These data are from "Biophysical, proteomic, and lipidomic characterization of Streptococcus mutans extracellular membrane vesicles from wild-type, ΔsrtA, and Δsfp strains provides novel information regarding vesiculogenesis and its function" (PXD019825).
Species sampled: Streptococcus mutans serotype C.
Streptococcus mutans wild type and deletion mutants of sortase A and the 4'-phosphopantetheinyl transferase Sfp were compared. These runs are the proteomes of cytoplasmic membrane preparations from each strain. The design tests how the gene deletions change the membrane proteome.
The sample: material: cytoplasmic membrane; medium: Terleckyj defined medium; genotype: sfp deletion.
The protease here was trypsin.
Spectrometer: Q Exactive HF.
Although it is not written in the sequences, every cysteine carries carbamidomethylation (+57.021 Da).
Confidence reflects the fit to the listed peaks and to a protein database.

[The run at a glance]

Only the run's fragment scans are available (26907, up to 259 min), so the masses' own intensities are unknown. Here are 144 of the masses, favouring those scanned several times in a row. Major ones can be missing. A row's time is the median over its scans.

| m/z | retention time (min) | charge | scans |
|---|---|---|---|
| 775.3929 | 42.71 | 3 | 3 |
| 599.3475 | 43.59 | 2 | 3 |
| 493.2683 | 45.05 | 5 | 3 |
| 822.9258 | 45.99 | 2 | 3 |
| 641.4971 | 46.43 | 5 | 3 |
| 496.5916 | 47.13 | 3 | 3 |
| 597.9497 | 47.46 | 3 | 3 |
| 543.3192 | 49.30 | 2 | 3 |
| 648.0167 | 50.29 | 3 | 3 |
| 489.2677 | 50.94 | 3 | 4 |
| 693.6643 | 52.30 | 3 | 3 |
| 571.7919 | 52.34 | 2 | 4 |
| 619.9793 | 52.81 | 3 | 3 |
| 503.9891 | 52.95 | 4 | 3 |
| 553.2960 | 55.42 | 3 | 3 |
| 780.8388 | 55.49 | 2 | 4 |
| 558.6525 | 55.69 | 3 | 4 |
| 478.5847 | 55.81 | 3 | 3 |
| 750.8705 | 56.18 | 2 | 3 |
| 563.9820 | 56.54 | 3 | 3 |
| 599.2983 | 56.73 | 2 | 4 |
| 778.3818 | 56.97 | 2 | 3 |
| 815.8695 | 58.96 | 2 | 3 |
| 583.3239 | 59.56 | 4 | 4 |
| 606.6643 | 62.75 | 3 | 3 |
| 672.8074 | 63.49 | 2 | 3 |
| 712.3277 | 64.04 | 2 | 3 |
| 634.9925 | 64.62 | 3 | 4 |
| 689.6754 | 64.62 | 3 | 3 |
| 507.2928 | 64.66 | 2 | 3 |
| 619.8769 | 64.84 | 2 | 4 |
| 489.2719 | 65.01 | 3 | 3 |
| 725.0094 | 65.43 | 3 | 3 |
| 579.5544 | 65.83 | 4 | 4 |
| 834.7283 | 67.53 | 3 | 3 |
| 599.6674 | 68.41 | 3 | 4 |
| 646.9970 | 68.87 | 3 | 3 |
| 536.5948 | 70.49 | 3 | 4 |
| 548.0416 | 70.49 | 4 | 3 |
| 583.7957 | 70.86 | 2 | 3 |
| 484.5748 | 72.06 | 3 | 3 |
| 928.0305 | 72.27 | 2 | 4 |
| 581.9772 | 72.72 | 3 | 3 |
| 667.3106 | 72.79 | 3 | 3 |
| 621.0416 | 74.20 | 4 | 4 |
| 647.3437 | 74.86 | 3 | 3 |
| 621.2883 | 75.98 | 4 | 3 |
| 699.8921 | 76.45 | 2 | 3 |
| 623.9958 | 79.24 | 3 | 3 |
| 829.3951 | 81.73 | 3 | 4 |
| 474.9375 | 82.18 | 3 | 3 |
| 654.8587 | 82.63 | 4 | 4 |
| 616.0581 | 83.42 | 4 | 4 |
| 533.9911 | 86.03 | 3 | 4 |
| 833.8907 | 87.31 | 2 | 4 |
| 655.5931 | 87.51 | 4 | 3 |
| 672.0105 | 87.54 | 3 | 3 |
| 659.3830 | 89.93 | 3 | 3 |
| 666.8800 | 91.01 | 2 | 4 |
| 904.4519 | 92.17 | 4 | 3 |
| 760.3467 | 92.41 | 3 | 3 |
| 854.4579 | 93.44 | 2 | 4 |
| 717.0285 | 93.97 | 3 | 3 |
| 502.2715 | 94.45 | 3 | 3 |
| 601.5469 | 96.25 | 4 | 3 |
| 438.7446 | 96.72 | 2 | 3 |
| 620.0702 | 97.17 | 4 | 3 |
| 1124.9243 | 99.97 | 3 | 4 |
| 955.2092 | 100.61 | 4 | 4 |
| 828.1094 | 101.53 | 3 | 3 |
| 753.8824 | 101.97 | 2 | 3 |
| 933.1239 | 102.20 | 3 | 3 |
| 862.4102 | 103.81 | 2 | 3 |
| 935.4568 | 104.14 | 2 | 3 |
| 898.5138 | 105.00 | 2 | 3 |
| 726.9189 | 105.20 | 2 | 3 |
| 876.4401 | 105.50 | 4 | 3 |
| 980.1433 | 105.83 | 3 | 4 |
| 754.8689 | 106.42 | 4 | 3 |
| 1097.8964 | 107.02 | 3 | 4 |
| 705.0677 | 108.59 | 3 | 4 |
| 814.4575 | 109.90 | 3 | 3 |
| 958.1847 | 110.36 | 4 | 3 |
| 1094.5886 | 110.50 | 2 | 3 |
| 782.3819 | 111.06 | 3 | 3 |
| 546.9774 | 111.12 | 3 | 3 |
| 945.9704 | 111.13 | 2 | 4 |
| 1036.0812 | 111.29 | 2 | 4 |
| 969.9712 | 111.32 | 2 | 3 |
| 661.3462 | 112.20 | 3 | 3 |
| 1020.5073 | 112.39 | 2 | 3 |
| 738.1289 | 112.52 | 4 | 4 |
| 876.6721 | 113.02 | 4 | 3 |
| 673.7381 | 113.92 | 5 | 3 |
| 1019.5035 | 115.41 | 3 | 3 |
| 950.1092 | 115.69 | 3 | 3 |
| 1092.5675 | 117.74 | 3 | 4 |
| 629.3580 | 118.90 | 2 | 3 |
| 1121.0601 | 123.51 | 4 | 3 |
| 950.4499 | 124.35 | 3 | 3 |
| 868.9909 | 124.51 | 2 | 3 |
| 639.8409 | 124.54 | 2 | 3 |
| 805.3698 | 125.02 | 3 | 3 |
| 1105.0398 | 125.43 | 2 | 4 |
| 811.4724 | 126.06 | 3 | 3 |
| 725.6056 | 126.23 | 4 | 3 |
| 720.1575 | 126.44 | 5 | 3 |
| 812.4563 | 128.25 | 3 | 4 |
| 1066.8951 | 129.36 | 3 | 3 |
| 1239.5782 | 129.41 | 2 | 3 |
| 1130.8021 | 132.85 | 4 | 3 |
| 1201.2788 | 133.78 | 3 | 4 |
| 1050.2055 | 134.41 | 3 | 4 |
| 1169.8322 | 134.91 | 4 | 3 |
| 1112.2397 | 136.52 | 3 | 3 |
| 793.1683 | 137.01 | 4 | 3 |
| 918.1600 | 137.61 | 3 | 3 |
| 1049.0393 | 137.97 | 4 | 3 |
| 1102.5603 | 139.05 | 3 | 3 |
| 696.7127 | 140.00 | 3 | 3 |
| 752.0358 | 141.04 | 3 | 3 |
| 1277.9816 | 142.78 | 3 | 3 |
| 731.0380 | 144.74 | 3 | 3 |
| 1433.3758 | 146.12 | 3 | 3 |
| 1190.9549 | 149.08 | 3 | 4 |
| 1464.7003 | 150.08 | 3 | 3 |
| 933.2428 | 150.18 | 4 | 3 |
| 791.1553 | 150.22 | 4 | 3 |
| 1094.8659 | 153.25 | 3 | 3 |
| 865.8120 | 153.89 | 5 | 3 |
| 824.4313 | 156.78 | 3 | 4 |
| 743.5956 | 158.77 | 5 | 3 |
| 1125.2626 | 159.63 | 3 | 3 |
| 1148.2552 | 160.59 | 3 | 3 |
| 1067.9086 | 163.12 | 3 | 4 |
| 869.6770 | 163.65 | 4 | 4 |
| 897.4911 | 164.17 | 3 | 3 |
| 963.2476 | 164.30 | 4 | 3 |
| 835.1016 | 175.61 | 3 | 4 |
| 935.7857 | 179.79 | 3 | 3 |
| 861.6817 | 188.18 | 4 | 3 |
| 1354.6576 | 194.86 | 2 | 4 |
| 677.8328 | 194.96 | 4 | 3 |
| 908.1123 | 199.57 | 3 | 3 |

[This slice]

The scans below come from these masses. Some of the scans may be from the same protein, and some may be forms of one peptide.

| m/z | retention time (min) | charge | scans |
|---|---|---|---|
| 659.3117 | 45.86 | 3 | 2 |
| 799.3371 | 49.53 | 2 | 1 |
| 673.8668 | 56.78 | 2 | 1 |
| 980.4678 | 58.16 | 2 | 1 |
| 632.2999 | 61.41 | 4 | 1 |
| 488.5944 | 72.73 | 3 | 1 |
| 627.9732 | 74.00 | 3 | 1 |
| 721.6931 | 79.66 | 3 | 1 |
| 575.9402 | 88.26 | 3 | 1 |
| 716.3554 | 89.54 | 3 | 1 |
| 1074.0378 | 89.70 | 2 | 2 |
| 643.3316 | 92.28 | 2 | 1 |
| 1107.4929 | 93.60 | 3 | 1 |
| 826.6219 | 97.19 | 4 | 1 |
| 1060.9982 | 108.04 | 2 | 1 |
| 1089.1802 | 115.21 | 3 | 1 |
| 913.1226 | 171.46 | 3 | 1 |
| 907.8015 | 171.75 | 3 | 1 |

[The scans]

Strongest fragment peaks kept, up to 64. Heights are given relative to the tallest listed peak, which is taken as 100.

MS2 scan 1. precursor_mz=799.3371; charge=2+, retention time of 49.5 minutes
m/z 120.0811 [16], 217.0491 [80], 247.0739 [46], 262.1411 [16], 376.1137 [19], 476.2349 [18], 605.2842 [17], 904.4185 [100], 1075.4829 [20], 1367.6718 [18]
What it could be: {"MDEFGNPTTEVN[Deamidated]DK": "98%"}
From: Glutamine synthetase (glnA, Q8DVU9)
Ion assignments:
imm(F) 120.0811
b2 247.0739
y2 262.1411
b3 376.1137
y4 476.2349
y5 605.2842
y8 904.4185
y10 1075.4829

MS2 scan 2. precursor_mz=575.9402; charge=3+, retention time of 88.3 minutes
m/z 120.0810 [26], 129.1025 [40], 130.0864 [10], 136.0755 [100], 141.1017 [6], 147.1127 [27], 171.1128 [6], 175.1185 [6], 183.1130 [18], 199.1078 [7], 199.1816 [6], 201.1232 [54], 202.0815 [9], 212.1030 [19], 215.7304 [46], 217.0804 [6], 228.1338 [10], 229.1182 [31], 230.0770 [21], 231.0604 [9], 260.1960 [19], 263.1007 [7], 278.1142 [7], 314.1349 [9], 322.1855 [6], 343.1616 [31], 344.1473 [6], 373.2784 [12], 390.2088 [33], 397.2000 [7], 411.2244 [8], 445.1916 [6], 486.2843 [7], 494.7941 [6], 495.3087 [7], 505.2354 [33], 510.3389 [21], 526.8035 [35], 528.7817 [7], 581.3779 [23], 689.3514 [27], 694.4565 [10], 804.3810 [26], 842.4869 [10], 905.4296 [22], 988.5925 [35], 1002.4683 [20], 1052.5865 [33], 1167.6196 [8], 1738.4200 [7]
What it could be: {"GGYFDLAPTDLADNTR": "99%"}
From: Glutamine synthetase (glnA, Q8DVU9)
Ion assignments:
imm(F) 120.0810
imm(Y) 136.0755
y1 175.1185
b3 278.1142
int(PTD) 314.1349
y3 390.2088
y4 505.2354
y6 689.3514
y7 804.3810
y8 905.4296

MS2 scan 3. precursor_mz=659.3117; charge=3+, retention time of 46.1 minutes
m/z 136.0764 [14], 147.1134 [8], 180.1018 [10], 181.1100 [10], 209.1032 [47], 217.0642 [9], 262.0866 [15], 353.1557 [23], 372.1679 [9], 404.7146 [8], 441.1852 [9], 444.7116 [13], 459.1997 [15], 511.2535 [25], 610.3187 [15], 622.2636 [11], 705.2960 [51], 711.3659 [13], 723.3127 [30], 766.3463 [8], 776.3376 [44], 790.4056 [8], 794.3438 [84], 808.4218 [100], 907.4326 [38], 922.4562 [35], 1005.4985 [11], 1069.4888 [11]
What it could be: {"HAYSYTAIM[Oxidation]NPTVNSYK": "99%"}
From: Glutamine synthetase (glnA, Q8DVU9)
Ion assignments:
imm(Y) 136.0764
y1 147.1134
a2 181.1100
b2 209.1032
int(M[Oxidation]N) 262.0866
b6-H2O²⁺ 353.1557
b3 372.1679
y7²⁺ 404.7146
b4-H2O 441.1852
b4 459.1997
y4 511.2535
y5 610.3187
b5 622.2636
b6-H2O 705.2960
y6 711.3659
b6 723.3127
b7-H2O 776.3376
y7-H2O 790.4056
b7 794.3438
y7 808.4218
b8 907.4326
y8 922.4562
y9-CH4SO 1005.4985
y9 1069.4888

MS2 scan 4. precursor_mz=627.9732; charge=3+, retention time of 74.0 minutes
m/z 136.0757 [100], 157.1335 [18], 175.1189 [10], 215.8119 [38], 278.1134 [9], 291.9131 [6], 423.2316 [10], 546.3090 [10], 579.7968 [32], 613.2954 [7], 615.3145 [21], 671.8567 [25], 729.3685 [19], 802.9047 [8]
Relative to scan 2, this peptide measures about 156.10 Da heavier. The peaks in common include scan 2's b3 and y1. Moved by the same mass: that scan's y3 to 546.3090 (y4 here).
What it could be: {"GGYFDLAPTDLADNTRR": "99%"}
From: Glutamine synthetase (glnA, Q8DVU9)
Ion assignments:
imm(Y) 136.0757
y1 175.1189
b3 278.1134
y7²⁺ 423.2316
y4 546.3090
y10²⁺ 579.7968
y11²⁺ 615.3145
y12²⁺ 671.8567
y13²⁺ 729.3685
y14²⁺ 802.9047

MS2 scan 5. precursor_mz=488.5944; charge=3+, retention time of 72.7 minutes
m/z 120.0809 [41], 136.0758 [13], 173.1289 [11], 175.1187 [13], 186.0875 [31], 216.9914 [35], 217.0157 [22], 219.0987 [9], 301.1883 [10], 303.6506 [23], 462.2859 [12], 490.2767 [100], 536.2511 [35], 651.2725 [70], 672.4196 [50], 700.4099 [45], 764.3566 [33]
What it could be: {"RLGYPLLDEMTR": "90%"}
From: Glycine--tRNA ligase alpha subunit (glyQ, Q8CWY6)
Ion assignments:
imm(Y) 136.0758
y1 175.1187
b4 490.2767
y4 536.2511
y5 651.2725
a6 672.4196
b6 700.4099
y6 764.3566

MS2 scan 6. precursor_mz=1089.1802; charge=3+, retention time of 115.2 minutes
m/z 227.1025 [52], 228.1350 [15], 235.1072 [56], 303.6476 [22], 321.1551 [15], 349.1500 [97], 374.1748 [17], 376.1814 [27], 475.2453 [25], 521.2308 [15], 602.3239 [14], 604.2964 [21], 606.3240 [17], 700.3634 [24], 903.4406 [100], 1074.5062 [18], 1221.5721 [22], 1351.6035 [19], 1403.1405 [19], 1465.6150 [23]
What it could be: {"SFNLGPEPEFFLFKM[Oxidation]DEFGNPTTEVNDK": "90%"}
From: Glutamine synthetase (glnA, Q8DVU9)
Ion assignments:
int(PE) 227.1025
int(NL) 228.1350
b2 235.1072
a3 321.1551
b3 349.1500
y3 376.1814
y4 475.2453
y5 604.2964
y8 903.4406
y10 1074.5062
y11 1221.5721

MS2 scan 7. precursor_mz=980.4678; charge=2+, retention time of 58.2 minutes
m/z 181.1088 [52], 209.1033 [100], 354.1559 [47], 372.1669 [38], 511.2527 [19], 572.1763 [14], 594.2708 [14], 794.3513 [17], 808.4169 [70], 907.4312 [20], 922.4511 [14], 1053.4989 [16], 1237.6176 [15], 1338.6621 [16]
Relative to scan 3, the neutral mass is about 15.99 Da lighter. Recurring here: scan 3's b2, b3, b7, b8, y4, y7 and y8. Shifted by that mass: scan 3's y9 to 1053.4989.
What it could be: {"HAYSYTAIMNPTVNSYK": "99%"}
From: Glutamine synthetase (glnA, Q8DVU9)
Ion assignments:
a2 181.1088
b2 209.1033
b3-H2O 354.1559
b3 372.1669
y4 511.2527
b7 794.3513
y7 808.4169
b8 907.4312
y8 922.4511
y9 1053.4989
y11 1237.6176
y12 1338.6621

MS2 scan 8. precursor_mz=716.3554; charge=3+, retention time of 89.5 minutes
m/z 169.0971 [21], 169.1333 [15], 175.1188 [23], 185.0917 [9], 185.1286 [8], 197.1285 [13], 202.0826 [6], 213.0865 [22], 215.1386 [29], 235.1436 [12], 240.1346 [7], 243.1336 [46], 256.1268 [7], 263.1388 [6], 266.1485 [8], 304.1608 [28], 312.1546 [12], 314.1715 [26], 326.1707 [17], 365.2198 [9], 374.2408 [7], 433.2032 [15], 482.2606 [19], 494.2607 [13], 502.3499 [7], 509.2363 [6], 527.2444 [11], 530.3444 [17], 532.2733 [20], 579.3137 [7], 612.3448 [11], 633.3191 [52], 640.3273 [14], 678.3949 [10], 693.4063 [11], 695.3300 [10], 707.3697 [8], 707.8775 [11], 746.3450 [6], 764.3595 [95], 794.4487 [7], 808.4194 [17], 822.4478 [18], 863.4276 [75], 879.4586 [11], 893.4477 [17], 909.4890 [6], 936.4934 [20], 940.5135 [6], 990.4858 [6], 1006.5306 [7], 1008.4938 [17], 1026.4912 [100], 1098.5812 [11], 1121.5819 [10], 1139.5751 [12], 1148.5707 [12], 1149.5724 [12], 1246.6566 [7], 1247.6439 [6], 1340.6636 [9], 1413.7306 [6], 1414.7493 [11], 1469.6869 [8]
What it could be: {"IEAPAPVESNIYVMTVEER": "90%"}
From: Glutamine synthetase (glnA, Q8DVU9)
Ion assignments:
int(AP) 169.0971
int(PV-CO) 169.1333
y1 175.1188
int(PV) 197.1285
int(SN) 202.0826
a2 215.1386
int(YV-CO) 235.1436
int(APA) 240.1346
b2 243.1336
int(YV) 263.1388
int(PAP) 266.1485
y2 304.1608
b3 314.1715
int(PVE) 326.1707
int(PAPV) 365.2198
y3 433.2032
b5 482.2606
int(PAPVE) 494.2607
int(PVESN) 527.2444
y4 532.2733
b6 579.3137
y5 633.3191
int(PVESNI) 640.3273
y6-H2O 746.3450
y6 764.3595
y7 863.4276
b10-H2O 990.4858
b10 1008.4938
y8 1026.4912
b11 1121.5819
y9 1139.5751
y12 1469.6869

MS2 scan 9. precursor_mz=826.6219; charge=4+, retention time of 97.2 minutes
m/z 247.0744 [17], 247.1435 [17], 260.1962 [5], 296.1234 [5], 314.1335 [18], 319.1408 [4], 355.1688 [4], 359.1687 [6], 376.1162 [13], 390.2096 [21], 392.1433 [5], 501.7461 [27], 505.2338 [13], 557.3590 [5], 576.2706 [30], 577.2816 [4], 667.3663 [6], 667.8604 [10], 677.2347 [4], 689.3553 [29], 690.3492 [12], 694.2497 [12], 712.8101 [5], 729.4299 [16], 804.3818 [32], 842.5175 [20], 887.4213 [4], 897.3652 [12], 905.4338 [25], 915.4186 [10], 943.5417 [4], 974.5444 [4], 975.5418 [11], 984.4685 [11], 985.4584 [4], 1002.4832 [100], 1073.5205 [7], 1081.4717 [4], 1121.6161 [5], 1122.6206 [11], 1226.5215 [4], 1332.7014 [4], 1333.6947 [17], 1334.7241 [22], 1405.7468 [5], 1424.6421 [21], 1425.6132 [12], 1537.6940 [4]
Against scan 2, this peptide measures about 1577.66 Da heavier. The peaks in common include that scan's y3, y4, y6, y7 and y8.
What it could be: {"MDEFGNPTTEVNDKGGYFDLAPTDLADNTR": "90%"}
From: Glutamine synthetase (glnA, Q8DVU9)
Ion assignments:
b2 247.0744
int(PTD-H2O) 296.1234
int(PTD) 314.1335
int(FGN) 319.1408
b3 376.1162
y3 390.2096
int(DEF) 392.1433
y9²⁺ 501.7461
y4 505.2338
y5 576.2706
y6 689.3553
b6 694.2497
y7 804.3818
y8-H2O 887.4213
y8 905.4338
y9-H2O 984.4685
y9-NH3 985.4584
y9 1002.4832
y10 1073.5205

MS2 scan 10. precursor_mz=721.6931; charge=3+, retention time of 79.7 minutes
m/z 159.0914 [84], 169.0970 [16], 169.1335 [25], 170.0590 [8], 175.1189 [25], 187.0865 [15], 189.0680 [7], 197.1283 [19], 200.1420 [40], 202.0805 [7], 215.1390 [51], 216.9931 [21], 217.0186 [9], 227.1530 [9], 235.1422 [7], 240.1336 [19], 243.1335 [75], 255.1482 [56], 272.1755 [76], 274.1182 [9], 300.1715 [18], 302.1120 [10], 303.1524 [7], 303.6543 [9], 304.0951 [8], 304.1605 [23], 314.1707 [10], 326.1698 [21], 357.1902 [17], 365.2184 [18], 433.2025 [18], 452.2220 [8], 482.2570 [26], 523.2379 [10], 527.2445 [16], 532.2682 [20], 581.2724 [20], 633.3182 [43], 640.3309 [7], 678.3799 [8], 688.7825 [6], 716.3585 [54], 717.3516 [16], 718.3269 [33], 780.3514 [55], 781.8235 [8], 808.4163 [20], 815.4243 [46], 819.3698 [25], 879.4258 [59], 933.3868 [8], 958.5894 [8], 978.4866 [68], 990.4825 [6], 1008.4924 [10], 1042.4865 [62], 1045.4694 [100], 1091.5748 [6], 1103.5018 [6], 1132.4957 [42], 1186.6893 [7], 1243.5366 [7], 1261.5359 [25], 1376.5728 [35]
Against scan 8, the neutral mass is about 16.01 Da heavier. Recurring here: that scan's b3, b5, b10, y1, y2, y3, y4 and y5. Shifted by that mass: that scan's y7 to 879.4258, y8 to 1042.4865.
What it could be: {"IEAPAPVESNIYVM[Oxidation]TVEER": "99%"}
From: Glutamine synthetase (glnA, Q8DVU9)
Ion assignments:
y1 175.1189
a2 215.1390
int(APA) 240.1336
b2 243.1335
y2 304.1605
b3 314.1707
int(PVE) 326.1698
int(PAPV) 365.2184
y3 433.2025
b5 482.2570
int(PVESN) 527.2445
y4 532.2682
y5 633.3182
int(PVESNI) 640.3309
b7 678.3799
y6-CH4SO 716.3585
y6 780.3514
y7-CH4SO 815.4243
y7 879.4258
y8-CH4SO 978.4866
b10-H2O 990.4825
b10 1008.4924
y8 1042.4865
y9-CH4SO 1091.5748
Further peaks fit a co-eluting peptide: WLGMDWDESPETHENYR, charge 3, m/z 722.31; its peaks: b2 300.1715, b3 357.1902, y3 452.2220, y5 718.3269, y6 819.3698, y8 1045.4694, y9 1132.4957, y10 1261.5359, y11 1376.5728

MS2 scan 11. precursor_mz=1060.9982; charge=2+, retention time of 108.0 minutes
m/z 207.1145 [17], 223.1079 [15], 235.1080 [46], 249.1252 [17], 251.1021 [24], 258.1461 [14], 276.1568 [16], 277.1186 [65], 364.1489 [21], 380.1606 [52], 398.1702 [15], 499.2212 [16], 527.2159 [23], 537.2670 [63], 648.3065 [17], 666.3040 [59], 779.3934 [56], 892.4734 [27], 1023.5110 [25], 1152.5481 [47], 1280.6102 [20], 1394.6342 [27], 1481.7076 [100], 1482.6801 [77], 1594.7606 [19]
What it could be: {"YSFEISNQEMLLENFEK": "99%"}
From: Glycine--tRNA ligase alpha subunit (glyQ, Q8CWY6)
Ion assignments:
a2 223.1079
int(SF) 235.1080
b2 251.1021
y2-H2O 258.1461
y2 276.1568
int(FE) 277.1186
int(SFE) 364.1489
b3-H2O 380.1606
b3 398.1702
b4 527.2159
y4 537.2670
y5-H2O 648.3065
y5 666.3040
y6 779.3934
y7 892.4734
y8 1023.5110
y9 1152.5481
y10 1280.6102
y11 1394.6342
y12 1481.7076
y13 1594.7606

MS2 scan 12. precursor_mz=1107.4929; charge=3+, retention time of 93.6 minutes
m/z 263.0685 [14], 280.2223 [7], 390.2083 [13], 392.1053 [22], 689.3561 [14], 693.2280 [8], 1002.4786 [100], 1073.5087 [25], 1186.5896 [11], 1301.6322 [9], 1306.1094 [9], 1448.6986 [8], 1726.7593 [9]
What it could be: {"M[Oxidation]DEFGNPTTEVN[Deamidated]DKGGYFDLAPTDLADNTR": "40%", "M[Oxidation]DEFGNPTTEVNDKGGYFDLAPTDLADNTR at M+1": "40%", "M[Oxidation]DEFGN[Deamidated]PTTEVNDKGGYFDLAPTDLADNTR": "10%"}
From: Glutamine synthetase (glnA, Q8DVU9)
Ion assignments under the best match:
b2 263.0685
y3 390.2083
b3 392.1053
y6 689.3561
y9 1002.4786
y10 1073.5087
y11 1186.5896
y12 1301.6322
y24²⁺ 1306.1094
y13 1448.6986

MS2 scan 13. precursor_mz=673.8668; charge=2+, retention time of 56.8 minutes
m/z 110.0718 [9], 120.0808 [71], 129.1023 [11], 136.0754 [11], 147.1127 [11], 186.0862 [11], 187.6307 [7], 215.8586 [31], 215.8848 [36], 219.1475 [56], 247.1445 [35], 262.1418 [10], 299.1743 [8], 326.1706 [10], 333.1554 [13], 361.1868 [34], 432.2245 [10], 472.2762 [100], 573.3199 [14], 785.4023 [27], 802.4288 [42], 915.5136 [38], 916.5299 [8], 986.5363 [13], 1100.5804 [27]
What it could be: {"VFNAIQTTPLDK": "99%"}
From: Uracil-DNA glycosylase (ung, Q8DTV8)
Ion assignments:
imm(F) 120.0808
y1-H2O 129.1023
y1 147.1127
int(NA) 186.0862
a2 219.1475
b2 247.1445
y2 262.1418
int(PLD) 326.1706
int(FNA) 333.1554
b3 361.1868
b4 432.2245
y4 472.2762
y5 573.3199
y7-NH3 785.4023
y7 802.4288
y8 915.5136

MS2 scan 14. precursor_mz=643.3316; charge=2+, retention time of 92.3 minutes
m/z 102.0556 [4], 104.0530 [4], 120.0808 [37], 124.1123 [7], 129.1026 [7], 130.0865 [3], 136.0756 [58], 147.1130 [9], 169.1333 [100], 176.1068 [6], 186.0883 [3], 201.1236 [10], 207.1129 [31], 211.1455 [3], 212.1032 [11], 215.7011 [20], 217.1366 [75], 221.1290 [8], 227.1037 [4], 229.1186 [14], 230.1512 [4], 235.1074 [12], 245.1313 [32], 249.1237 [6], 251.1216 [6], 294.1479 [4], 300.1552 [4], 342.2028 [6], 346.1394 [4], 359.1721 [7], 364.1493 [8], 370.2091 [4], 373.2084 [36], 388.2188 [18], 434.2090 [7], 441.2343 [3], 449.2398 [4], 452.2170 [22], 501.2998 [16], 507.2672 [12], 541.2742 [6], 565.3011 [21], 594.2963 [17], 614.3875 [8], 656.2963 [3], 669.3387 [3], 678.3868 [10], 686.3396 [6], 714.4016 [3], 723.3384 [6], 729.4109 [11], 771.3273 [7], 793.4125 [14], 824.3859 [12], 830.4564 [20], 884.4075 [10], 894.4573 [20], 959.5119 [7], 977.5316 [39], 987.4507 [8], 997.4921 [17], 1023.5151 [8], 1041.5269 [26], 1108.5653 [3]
What it could be: {"LMFTDILGTM[Oxidation]K": "99%"}
From: Glutamine synthetase (glnA, Q8DVU9)
Ion assignments:
imm(M) 104.0530
imm(F) 120.0808
y1-H2O 129.1026
y1-NH3 130.0865
y1 147.1130
a2 217.1366
y2-CH4SO 230.1512
b2 245.1313
y2 294.1479
int(DIL) 342.2028
int(FTD-H2O) 346.1394
int(FTD) 364.1493
y4-CH4SO 388.2188
y4-H2O 434.2090
y4 452.2170
y5-CH4SO 501.2998
y5 565.3011
y6-CH4SO 614.3875
y6 678.3868
y7-CH4SO 729.4109
y7 793.4125
y8-CH4SO 830.4564
y8 894.4573
y9-CH4SO 977.5316
y9-H2O 1023.5151
y9 1041.5269
y10-CH4SO 1108.5653
Further peaks fit a co-eluting peptide: GNPTLEVEVYTESGAFGR, charge 3, m/z 642.65; its peaks: y5 507.2672, y6 594.2963, y7 723.3384, y8 824.3859, y9 987.4507

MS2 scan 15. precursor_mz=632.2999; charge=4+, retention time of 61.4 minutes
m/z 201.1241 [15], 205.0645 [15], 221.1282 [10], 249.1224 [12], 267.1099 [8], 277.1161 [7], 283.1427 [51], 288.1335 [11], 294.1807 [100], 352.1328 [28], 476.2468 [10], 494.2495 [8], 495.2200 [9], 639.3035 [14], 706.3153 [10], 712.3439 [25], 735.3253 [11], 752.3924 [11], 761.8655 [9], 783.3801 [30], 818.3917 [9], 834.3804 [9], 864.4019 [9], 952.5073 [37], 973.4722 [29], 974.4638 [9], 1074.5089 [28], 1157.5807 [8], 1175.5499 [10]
What it could be: {"M[Oxidation]GFEVEASHHEVAIGQHEIDFK": "60%"}
From: Glutamine synthetase (glnA, Q8DVU9), if the peptide is right
Ion assignments:
b2 205.0645
b3-CH4SO 288.1335
y2 294.1807
b3 352.1328
int(HEID) 495.2200
y8 973.4722
y10 1157.5807

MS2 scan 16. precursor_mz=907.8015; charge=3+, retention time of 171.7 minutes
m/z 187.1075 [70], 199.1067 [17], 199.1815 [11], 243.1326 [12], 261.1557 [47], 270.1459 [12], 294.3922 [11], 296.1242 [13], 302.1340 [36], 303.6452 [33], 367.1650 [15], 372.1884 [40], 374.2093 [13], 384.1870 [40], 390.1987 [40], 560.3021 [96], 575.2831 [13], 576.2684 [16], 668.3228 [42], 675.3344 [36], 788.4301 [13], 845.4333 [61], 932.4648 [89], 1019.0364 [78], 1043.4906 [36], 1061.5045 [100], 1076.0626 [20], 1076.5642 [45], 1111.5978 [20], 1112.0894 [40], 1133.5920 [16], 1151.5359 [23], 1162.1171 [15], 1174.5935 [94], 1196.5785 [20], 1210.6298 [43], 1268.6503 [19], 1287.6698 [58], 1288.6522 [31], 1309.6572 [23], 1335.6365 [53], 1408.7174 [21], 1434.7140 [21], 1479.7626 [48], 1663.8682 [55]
What it could be: none found

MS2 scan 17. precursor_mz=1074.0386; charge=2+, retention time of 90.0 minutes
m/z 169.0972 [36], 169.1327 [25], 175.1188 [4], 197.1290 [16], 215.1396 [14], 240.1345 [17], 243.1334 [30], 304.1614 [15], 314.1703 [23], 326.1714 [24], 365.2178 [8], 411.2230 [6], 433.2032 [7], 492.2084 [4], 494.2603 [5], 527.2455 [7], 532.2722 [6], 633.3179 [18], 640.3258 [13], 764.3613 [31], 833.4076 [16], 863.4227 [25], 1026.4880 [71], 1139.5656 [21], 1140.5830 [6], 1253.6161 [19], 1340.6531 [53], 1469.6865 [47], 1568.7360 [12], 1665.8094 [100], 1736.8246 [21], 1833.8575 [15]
The same neutral mass as scan 8, in a different charge state and at about the same time. The peaks in common include scan 8's y3, y4, y5, y6, y7, y8, y9 and y12.
What it could be: {"IEAPAPVESNIYVMTVEER": "99%"}
From: Glutamine synthetase (glnA, Q8DVU9)
Ion assignments:
int(AP) 169.0972
int(PV-CO) 169.1327
y1 175.1188
int(PV) 197.1290
a2 215.1396
int(APA) 240.1345
b2 243.1334
y2 304.1614
b3 314.1703
int(PVE) 326.1714
int(PAPV) 365.2178
b4 411.2230
y3 433.2032
int(PAPVE) 494.2603
int(PVESN) 527.2455
y4 532.2722
y5 633.3179
int(PVESNI) 640.3258
y6 764.3613
y14²⁺ 833.4076
y7 863.4227
y8 1026.4880
y9 1139.5656
y10 1253.6161
y11 1340.6531
y12 1469.6865
y14 1665.8094

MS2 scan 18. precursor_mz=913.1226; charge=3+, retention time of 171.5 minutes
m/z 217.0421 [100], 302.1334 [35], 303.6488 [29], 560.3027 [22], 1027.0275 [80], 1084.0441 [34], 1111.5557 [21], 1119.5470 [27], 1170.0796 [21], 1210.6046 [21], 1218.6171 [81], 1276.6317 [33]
What it could be: {"SVDPTANPYLALAVLLESGLDGIENK + a calcium ion in place of two protons (+37.947 Da) (site open)": "40%"}
From: Glutamine synthetase (glnA, Q8DVU9), if the peptide is right
Ion assignments:
b3 302.1334
y5 560.3027
y19²⁺ 1027.0275
y20²⁺ 1084.0441
y22²⁺ 1170.0796
y23²⁺ 1218.6171

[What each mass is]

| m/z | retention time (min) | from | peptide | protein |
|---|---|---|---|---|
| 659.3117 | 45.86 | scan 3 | HAYSYTAIM[Oxidation]NPTVNSYK | glnA |
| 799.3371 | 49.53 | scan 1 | MDEFGNPTTEVN[Deamidated]DK | glnA |
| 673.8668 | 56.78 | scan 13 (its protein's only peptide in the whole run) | VFNAIQTTPLDK | ung (rests on one peptide) |
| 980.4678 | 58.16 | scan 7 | HAYSYTAIMNPTVNSYK | glnA |
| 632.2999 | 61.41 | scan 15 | M[Oxidation]GFEVEASHHEVAIGQHEIDFK (uncertain) | glnA, if the peptide is right |
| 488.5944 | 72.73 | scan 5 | RLGYPLLDEMTR | glyQ |
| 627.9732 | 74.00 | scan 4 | GGYFDLAPTDLADNTRR | glnA |
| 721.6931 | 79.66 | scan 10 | IEAPAPVESNIYVM[Oxidation]TVEER | glnA |
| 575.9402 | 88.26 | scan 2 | GGYFDLAPTDLADNTR | glnA |
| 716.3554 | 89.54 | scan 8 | IEAPAPVESNIYVMTVEER | glnA |
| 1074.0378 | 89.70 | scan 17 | IEAPAPVESNIYVMTVEER | glnA |
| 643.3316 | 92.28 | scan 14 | LMFTDILGTM[Oxidation]K | glnA |
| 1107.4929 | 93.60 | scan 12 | M[Oxidation]DEFGNPTTEVN[Deamidated]DKGGYFDLAPTDLADNTR (uncertain) | glnA |
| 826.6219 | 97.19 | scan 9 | MDEFGNPTTEVNDKGGYFDLAPTDLADNTR | glnA |
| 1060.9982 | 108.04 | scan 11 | YSFEISNQEMLLENFEK | glyQ |
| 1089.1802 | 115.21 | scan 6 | SFNLGPEPEFFLFKM[Oxidation]DEFGNPTTEVNDK | glnA |
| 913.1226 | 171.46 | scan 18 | SVDPTANPYLALAVLLESGLDGIENK plus a calcium ion in place of two protons (+37.947 Da), site not determined (only a guess) | glnA, if the peptide is right |
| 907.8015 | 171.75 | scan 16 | unassigned | - |

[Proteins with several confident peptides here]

- Scans 1, 2, 3, 4, 6, 7, 8, 9, 10, 12, 14 and 17: 8 peptides of Glutamine synthetase (glnA, Q8DVU9). These scans cover residues 22-32, 127-171, 285-301 and 366-384 of its 448 residues. Scans 15 and 18 may belong here too.
- Scans 5 and 11: 2 peptides of Glycine--tRNA ligase alpha subunit (glyQ, Q8CWY6). These scans cover residues 203-219 and 285-296 of its 305 residues.